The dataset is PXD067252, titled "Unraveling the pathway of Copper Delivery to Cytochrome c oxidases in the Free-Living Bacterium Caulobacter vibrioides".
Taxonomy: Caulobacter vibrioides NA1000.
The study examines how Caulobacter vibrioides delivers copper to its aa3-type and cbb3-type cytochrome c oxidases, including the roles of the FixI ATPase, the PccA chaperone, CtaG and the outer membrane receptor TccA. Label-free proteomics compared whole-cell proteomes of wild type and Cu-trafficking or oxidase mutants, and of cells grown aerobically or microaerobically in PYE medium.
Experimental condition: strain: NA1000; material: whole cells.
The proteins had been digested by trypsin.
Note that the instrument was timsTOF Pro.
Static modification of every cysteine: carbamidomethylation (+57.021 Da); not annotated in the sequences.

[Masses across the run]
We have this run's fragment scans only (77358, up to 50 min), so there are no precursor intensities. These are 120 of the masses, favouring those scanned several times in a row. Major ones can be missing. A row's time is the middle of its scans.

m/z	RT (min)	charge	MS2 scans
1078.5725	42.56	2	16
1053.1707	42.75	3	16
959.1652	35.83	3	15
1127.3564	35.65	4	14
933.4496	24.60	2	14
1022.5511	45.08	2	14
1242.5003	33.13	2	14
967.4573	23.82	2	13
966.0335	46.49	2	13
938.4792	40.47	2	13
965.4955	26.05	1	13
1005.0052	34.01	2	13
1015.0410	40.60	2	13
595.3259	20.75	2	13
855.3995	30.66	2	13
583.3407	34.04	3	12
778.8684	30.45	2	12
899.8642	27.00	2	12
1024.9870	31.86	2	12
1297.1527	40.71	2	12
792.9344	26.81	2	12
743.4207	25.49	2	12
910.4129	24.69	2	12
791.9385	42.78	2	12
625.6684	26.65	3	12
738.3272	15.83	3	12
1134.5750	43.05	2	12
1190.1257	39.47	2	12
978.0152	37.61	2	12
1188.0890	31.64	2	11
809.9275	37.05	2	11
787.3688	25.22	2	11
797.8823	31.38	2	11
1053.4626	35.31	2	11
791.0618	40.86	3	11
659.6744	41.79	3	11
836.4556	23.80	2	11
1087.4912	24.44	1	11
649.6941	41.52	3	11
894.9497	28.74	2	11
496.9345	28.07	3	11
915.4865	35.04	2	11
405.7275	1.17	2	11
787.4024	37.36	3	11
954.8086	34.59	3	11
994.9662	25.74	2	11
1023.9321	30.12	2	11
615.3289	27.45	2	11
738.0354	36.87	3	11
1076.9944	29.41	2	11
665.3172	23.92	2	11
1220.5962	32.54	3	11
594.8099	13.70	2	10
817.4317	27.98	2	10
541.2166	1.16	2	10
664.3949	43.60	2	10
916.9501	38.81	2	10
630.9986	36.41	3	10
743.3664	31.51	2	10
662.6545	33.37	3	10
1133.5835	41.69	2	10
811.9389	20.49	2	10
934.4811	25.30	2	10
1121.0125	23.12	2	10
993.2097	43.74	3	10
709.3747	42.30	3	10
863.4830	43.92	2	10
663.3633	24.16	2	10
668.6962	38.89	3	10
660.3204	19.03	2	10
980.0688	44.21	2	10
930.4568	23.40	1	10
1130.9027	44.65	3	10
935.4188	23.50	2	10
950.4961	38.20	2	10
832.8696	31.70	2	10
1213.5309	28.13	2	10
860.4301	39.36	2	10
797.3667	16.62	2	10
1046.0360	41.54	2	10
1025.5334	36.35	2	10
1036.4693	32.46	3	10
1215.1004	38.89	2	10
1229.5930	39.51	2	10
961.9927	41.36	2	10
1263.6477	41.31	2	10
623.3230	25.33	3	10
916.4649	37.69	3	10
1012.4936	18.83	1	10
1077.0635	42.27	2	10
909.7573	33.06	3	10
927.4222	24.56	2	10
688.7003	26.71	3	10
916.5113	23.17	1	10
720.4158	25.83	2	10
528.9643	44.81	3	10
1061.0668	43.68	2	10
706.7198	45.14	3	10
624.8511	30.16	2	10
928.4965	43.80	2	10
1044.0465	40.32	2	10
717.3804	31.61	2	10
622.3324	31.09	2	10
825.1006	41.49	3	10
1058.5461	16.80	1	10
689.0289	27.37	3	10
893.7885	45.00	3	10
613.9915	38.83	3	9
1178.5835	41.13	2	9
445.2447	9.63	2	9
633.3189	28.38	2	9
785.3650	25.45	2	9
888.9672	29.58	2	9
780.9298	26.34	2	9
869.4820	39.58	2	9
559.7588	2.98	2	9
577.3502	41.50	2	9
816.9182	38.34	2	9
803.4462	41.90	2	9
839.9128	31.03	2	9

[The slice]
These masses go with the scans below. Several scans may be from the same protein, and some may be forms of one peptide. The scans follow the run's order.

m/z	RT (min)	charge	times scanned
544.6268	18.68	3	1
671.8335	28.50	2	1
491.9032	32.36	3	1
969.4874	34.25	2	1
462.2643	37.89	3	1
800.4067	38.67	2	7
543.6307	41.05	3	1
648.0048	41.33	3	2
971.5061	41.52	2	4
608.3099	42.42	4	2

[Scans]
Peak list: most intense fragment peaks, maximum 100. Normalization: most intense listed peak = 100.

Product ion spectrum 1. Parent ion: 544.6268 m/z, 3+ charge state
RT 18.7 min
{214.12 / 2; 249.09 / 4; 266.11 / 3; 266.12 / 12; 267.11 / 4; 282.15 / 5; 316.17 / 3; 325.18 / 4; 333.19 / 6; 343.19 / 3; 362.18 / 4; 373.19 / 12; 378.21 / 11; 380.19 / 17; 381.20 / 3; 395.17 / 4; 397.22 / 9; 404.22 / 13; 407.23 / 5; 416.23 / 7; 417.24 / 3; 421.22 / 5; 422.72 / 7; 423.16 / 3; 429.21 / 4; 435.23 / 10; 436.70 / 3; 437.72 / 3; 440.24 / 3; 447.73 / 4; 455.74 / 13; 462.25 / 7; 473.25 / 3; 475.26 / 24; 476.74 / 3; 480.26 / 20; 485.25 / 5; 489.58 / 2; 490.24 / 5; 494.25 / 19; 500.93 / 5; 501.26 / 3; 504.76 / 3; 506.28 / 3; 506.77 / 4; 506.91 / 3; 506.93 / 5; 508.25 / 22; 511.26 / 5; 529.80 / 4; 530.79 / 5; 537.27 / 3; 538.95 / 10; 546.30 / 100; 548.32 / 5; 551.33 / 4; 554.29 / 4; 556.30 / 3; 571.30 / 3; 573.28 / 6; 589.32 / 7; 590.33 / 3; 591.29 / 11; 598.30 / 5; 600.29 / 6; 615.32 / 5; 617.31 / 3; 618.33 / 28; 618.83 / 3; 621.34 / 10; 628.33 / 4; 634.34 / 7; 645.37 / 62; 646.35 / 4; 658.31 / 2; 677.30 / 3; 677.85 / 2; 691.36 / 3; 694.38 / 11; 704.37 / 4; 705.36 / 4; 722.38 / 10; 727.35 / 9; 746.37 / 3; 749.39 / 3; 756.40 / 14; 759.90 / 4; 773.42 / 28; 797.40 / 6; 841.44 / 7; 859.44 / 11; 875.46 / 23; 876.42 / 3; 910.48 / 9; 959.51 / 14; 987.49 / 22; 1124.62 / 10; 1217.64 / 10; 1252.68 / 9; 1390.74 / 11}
Assignments:
mz,ion
267.11,internal EH
316.17,y3-17
333.19,y3
362.18,b3-18
378.21,y8-18^2
380.19,b3
404.22,y4
421.22,b7-18^2
455.74,y9^2
475.26,y5
480.26,a4
485.25,b8-18^2
490.24,b4-18
494.25,b8^2
506.28,y10^2
506.93,y14^3
508.25,b4
538.95,precursor-17^3
546.30,y6
554.29,y11-17^2
618.33,y12-17^2
621.34,b5
628.33,y7-17
645.37,y7
704.37,b6-18
705.36,b6-17
722.38,b6
756.40,y8-17
759.90,y14^2
773.42,y8
841.44,b7-18
859.44,b7
910.48,y9
987.49,b8
1124.62,y11
1252.68,y12
Suggested sequence: LEHQLTHQVAAASAR (prob. 0.99)

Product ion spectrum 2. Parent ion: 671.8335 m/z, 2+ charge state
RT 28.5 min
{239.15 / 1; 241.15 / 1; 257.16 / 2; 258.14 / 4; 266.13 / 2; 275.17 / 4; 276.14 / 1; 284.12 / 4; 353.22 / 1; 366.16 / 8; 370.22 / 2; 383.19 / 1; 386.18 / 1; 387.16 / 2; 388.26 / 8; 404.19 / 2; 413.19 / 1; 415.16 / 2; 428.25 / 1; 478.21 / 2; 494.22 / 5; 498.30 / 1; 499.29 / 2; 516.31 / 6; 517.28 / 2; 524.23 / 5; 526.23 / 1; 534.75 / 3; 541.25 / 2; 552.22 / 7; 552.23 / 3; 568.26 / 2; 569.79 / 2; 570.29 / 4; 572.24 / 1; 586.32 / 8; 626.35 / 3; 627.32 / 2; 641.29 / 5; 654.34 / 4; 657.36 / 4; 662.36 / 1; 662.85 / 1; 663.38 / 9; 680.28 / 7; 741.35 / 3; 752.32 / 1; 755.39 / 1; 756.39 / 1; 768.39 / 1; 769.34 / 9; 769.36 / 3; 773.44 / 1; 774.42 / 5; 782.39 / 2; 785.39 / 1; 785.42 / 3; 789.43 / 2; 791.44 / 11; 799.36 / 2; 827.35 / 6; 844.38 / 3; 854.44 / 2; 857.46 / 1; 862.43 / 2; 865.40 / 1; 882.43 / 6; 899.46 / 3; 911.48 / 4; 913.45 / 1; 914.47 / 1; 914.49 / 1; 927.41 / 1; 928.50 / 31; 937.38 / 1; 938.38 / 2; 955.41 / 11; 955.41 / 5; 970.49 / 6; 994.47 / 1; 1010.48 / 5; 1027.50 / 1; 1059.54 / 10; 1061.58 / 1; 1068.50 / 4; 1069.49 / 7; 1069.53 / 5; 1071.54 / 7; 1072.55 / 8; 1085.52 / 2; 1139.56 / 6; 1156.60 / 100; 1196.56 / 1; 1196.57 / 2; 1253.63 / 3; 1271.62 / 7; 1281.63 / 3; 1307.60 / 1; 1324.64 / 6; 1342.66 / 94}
Assignments:
mz,ion
257.16,y2-18
258.14,y2-17
266.13,internal HQ
275.17,y2
276.14,internal QF
284.12,b3
366.16,internal PMH
388.26,y3
404.19,internal QFQ
413.19,internal HQF
415.16,b4
478.21,b8^2
494.22,internal PMHQ
498.30,y4-18
499.29,y4-17
516.31,y4
524.23,a5
534.75,b9^2
541.25,internal HQFQ
552.22,b5
570.29,y9-17^2
641.29,internal PMHQF
663.38,y5
680.28,b6
769.34,internal PMHQFQ
774.42,y6-17
791.44,y6
827.35,b7
911.48,y7-17
927.41,a8
928.50,y7
938.38,b8-17
955.41,b8
1059.54,y8
1068.50,b9
1139.56,y9-17
1156.60,y9
1196.56,b10
1271.62,y10
1342.66,precursor
Suggested sequence: ADPMHQFQIQK (prob. 0.99)
Likely also present: GVLTGGAQAPDLNK, charge 2, m/z 670.86; its peaks: y5 586.32, y6 657.36, y7 785.42, y10 970.49, y11 1071.54

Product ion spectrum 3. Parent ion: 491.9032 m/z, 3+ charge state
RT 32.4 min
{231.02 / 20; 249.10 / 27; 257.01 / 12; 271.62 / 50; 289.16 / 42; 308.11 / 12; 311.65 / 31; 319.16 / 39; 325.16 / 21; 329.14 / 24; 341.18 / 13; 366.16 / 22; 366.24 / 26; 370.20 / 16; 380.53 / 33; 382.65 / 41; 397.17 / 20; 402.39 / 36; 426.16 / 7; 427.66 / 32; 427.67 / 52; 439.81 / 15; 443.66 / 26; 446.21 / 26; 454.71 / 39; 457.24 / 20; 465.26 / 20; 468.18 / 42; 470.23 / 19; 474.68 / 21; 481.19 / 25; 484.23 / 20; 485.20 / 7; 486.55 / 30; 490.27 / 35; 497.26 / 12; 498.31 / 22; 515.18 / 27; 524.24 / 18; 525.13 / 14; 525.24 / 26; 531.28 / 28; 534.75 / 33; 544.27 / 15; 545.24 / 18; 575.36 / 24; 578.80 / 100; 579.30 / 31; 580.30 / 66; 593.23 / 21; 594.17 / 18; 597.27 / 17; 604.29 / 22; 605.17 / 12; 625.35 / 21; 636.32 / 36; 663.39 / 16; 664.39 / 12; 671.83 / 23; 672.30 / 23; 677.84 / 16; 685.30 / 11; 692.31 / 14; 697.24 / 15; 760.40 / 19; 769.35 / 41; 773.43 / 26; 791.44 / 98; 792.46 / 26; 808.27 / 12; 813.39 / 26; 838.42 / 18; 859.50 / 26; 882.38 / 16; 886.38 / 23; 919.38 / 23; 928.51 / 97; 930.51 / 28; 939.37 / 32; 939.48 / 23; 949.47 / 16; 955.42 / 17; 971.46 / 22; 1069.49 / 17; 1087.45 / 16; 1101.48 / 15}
Against scan 2, this peptide measures about 131.04 Da heavier. Shared peaks include that scan's y5, y6 and y7.
Assignments:
mz,ion
397.17,b7-18^2
578.80,y9^2
636.32,y10^2
663.39,y5
671.83,y11^2
791.44,y6
928.51,y7
Suggested sequence: MADPMHQFQIQK (prob. 0.99)

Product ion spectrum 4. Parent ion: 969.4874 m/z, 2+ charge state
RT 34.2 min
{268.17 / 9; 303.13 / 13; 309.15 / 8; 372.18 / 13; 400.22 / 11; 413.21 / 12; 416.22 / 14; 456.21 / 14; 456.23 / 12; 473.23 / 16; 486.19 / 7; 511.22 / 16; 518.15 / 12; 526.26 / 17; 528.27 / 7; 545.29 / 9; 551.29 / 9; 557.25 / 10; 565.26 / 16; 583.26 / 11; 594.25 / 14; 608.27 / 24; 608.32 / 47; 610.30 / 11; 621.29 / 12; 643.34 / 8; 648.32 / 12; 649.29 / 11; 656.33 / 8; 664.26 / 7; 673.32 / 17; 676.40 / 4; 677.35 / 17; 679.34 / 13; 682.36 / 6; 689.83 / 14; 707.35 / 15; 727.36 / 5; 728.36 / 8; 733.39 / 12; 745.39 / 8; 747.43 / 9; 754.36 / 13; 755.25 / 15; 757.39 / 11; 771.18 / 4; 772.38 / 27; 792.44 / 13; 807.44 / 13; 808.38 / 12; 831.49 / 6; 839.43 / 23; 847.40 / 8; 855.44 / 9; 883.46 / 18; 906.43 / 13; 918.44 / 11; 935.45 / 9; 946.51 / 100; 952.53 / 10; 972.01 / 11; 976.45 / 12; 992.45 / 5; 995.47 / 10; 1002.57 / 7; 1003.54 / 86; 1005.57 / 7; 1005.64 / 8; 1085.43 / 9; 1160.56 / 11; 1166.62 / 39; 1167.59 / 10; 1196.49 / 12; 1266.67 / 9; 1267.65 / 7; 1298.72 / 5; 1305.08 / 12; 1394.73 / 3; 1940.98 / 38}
Assignments:
mz,ion
268.17,internal PGI
456.21,b5-17
526.26,b6-18
551.29,y5
608.32,y6
673.32,b7
679.34,y7
733.39,y15^2
754.36,b8-18
772.38,b8
792.44,y8
883.46,y18^2
918.44,b9-17
935.45,b9
946.51,y10
1003.54,y11
1166.62,y12
1394.73,y14
Suggested sequence: TAQATAEVYGPGIAGGYGVR (prob. 0.99)

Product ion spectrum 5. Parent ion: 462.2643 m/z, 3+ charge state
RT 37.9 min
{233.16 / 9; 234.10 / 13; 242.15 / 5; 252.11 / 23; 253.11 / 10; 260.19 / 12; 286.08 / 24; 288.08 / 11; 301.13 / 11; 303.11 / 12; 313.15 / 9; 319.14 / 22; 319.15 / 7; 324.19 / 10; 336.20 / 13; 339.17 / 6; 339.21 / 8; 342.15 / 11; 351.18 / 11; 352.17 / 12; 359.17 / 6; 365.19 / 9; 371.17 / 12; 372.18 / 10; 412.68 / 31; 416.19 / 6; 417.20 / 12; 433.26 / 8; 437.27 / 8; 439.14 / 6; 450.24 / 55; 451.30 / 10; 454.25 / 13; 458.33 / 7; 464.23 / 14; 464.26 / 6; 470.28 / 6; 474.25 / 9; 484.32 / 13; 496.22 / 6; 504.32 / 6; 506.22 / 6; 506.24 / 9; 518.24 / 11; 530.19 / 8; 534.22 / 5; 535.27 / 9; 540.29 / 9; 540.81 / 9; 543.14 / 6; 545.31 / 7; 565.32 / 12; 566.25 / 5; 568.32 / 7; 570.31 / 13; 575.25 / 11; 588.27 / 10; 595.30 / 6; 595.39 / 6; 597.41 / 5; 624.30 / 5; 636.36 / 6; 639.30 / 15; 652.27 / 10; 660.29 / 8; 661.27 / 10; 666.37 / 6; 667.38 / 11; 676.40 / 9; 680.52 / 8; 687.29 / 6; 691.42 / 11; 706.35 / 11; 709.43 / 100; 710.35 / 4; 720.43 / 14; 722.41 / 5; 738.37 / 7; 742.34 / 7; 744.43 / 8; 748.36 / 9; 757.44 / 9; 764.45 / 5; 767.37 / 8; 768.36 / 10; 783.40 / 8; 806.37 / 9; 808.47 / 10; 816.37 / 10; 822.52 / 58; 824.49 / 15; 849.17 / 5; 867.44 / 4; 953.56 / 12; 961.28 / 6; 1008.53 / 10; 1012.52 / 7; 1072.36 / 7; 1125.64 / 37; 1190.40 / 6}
Assignments:
mz,ion
233.16,a2
458.33,y4
464.23,b9^2
595.39,y5
636.36,y12^2
709.43,y7
822.52,y8
953.56,y9
Suggested sequence: LFGNMLGGHVVLK (prob. 0.99)

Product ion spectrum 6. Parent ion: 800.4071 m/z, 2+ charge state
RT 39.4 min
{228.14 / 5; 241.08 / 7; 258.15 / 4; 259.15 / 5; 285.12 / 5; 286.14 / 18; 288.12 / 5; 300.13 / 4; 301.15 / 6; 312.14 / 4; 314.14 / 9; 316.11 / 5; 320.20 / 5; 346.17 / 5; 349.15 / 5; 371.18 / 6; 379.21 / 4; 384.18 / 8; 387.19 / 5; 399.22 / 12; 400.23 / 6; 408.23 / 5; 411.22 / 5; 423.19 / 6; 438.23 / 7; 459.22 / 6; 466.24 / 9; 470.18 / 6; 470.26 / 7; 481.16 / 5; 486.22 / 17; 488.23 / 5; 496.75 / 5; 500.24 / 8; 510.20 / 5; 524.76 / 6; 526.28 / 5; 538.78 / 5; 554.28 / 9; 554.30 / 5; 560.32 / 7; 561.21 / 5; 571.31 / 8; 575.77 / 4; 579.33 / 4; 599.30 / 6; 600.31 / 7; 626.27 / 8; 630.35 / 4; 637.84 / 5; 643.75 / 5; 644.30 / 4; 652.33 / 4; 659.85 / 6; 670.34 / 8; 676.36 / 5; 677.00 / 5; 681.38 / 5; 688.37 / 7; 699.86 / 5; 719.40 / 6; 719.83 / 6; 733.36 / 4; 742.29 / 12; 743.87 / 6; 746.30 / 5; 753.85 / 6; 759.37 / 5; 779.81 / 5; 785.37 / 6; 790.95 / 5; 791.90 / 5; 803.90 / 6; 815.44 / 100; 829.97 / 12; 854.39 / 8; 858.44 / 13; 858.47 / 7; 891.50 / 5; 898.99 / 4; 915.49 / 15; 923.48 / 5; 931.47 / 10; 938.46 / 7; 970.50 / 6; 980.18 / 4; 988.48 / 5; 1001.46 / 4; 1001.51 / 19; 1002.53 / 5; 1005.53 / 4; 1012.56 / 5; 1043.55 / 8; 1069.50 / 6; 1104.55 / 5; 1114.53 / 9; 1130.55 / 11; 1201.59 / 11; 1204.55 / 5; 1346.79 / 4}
Assignments:
mz,ion
258.15,a3
286.14,b3
399.22,b4
408.23,y7^2
470.26,b5
571.31,a6
599.30,b6
652.33,b7-18
670.34,b7
785.37,b8
791.90,precursor-17^2
815.44,y7
1001.51,y9
1130.55,y10
1201.59,y11
Suggested sequence: DAVLAEADPPADFIR (prob. 0.90)

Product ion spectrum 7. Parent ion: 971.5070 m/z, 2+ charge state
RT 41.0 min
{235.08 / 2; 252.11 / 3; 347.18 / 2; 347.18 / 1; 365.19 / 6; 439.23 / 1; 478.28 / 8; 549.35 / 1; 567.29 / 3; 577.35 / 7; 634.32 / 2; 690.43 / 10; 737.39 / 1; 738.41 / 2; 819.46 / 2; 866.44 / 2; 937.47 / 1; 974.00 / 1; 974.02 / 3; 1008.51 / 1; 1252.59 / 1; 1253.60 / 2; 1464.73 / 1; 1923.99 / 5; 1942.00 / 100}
Assignments:
mz,ion
235.08,b2-17
252.11,b2
347.18,b3-18
365.19,b3
439.23,y3
478.28,b4
549.35,a5
567.29,y5
577.35,b5
690.43,b6
737.39,y7
819.46,b7
866.44,y8
937.47,y9
1008.51,y10
1252.59,y12
1253.60,y12 isotope
1464.73,y14
1942.00,precursor
Suggested sequence: HNLLVIEDAAEAVGATYR (prob. 0.99)

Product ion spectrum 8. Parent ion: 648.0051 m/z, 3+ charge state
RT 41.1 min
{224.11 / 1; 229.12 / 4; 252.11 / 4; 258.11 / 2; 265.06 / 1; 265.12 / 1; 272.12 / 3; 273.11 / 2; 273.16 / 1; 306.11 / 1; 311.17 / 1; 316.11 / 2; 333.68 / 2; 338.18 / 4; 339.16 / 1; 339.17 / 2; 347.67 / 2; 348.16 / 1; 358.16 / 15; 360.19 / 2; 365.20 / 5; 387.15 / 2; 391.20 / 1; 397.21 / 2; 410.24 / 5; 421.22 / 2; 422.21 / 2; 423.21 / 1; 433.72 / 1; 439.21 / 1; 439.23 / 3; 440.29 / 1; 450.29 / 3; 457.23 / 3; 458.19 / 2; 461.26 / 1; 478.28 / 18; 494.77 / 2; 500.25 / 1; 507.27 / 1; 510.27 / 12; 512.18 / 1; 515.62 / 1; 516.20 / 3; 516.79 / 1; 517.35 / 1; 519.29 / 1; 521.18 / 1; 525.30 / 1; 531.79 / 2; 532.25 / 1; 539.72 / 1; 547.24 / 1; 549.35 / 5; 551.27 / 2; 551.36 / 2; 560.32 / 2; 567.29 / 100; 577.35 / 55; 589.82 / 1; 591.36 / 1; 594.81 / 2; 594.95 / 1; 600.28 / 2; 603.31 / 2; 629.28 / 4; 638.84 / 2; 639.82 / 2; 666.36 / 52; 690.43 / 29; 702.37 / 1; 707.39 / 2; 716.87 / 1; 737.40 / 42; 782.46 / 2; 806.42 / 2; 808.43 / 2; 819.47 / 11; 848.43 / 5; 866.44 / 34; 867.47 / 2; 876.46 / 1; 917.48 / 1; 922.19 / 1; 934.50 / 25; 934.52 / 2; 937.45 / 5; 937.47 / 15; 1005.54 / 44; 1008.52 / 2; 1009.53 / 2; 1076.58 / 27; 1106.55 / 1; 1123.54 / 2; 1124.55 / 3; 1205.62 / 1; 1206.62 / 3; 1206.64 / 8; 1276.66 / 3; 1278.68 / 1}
Same neutral mass as scan 7, in a different charge state and at about the same time. The peaks in common include that scan's b6, b7, y3, y5, y7, y8, y9 and y10.
Assignments:
mz,ion
224.11,a2
252.11,b2
258.11,internal DAA
265.12,internal TY
272.12,internal AAE
316.11,internal EDA
333.68,y6^2
338.18,y2
358.16,internal IED
360.19,y7-18^2
365.20,b3
387.15,internal EDAA
410.24,b7^2
421.22,y3-18
433.72,y8^2
439.23,y3
457.23,internal VIED
461.26,b4-17
478.28,b4
494.77,b9-17^2
510.27,y4
560.32,b5-17
567.29,y5
577.35,b5
594.81,b11-17^2
603.31,b11^2
638.84,b12^2
666.36,y6
690.43,b6
716.87,b14^2
737.40,y7
819.47,b7
848.43,y8-18
866.44,y8
917.48,b8-17
934.50,b8
937.47,y9
1005.54,b9
1008.52,y10
1009.53,y10 isotope
1076.58,b10
1123.54,y11
1205.62,b11
1276.66,b12
Suggested sequence: HNLLVIEDAAEAVGATYR (prob. 0.99)

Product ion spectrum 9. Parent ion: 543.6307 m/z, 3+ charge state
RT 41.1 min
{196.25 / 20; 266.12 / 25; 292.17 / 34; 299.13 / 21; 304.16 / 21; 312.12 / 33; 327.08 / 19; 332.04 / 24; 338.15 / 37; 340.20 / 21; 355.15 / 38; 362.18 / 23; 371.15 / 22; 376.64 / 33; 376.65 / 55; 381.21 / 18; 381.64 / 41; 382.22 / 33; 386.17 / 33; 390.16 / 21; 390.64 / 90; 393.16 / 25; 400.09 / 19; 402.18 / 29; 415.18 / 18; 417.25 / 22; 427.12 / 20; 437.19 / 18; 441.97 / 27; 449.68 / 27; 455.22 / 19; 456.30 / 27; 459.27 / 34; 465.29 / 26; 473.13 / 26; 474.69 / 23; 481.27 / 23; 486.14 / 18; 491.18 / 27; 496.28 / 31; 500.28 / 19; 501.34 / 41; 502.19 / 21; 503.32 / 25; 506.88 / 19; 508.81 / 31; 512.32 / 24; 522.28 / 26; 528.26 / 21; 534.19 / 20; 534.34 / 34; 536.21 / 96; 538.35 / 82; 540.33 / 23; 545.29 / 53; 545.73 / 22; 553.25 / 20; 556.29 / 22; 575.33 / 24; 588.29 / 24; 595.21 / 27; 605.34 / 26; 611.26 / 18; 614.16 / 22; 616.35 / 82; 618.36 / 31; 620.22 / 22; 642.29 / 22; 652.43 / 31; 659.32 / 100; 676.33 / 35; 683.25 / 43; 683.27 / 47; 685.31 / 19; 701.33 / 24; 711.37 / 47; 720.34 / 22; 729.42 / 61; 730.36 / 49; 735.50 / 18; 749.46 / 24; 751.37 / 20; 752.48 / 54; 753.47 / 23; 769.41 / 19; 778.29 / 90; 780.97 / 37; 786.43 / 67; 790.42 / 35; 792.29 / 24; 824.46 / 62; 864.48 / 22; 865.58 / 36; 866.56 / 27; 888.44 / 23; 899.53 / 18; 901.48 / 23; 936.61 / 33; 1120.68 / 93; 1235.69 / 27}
Assignments:
mz,ion
304.16,y2
417.25,y3
545.29,y4
588.29,b5
616.35,y5
642.29,b6-17
659.32,b6
729.42,y6
730.36,b7
769.41,y7-17
786.43,y7
899.53,y8
Suggested sequence: MTNIQAAIGLAQLER (prob. 0.99)

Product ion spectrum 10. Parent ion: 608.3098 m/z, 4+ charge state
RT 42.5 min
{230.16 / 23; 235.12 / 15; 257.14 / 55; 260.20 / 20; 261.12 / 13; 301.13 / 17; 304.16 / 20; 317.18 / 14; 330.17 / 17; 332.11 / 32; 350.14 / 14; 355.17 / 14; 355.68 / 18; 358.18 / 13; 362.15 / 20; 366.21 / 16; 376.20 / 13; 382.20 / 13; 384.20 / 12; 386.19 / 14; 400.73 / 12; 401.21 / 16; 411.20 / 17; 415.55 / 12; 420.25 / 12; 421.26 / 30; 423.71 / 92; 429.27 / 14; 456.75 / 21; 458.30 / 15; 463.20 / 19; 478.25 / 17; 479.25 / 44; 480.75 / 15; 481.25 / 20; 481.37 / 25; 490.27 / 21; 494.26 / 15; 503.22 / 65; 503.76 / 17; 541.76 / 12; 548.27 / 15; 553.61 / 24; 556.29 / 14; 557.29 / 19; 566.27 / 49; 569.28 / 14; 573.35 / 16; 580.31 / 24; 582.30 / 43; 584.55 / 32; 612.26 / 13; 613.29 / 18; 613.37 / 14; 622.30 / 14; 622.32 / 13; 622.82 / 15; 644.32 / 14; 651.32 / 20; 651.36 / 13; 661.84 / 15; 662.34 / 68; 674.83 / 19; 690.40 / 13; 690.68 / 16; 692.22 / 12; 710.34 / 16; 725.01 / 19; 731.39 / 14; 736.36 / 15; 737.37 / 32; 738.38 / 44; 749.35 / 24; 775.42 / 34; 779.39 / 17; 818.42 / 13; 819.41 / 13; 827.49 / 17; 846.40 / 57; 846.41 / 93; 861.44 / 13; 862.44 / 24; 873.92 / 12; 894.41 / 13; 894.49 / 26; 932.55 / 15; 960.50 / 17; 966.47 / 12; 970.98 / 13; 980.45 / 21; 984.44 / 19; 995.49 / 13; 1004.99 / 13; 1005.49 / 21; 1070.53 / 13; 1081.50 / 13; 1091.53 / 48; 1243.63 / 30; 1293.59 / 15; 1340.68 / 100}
Assignments:
mz,ion
260.20,y2
332.11,internal TDD
355.17,b6^2
384.20,internal VFH
401.21,internal LATD
423.71,b7^2
479.25,internal PMHI
481.25,b4
503.22,internal HPMH
566.27,internal PPYAH
582.30,internal PYAHL
622.32,y11^2
622.82,y11^2 isotope
644.32,y6-18
661.84,y12-18^2
662.34,y6
736.36,y13^2
775.42,y7
819.41,b14-18^2
846.41,b7
861.44,y15^2
966.47,y9-17
970.98,b17^2
1243.63,y11
1340.68,y12
Suggested sequence: PVFHPMHIMPPYAHLATDDLK (prob. 0.99)

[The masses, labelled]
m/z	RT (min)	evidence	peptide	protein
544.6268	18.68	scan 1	LEHQLTHQVAAASAR	tipF
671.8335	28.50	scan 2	ADPMHQFQIQK	atpB
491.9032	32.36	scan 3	MADPMHQFQIQK	atpB
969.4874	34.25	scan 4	TAQATAEVYGPGIAGGYGVR	Lipoprotein (A0A0H3CAA7)
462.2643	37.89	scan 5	LFGNMLGGHVVLK	atpB
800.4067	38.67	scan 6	DAVLAEADPPADFIR	tipF
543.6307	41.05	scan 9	MTNIQAAIGLAQLER	per
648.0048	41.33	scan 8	HNLLVIEDAAEAVGATYR	per
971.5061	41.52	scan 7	HNLLVIEDAAEAVGATYR	per
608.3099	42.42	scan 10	PVFHPMHIMPPYAHLATDDLK	per

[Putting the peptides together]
- Scans 1 and 6: 2 peptides of Cyclic-di-GMP phosphodiesterase, flagellum assembly factor TipF (tipF, A0A0H3C7P6). These scans cover residues 152-166 and 428-442 of its 452 residues.
- Scans 2, 3 and 5: 3 peptides of ATP synthase subunit a (atpB, A0A0H3C557). These scans cover residues 1-12 and 179-191 of its 253 residues.
- Scans 7, 8, 9 and 10: 3 peptides of GDP-perosamine synthase (per, Q9A9H3). These scans cover residues 150-167, 232-246 and 316-336 of its 371 residues.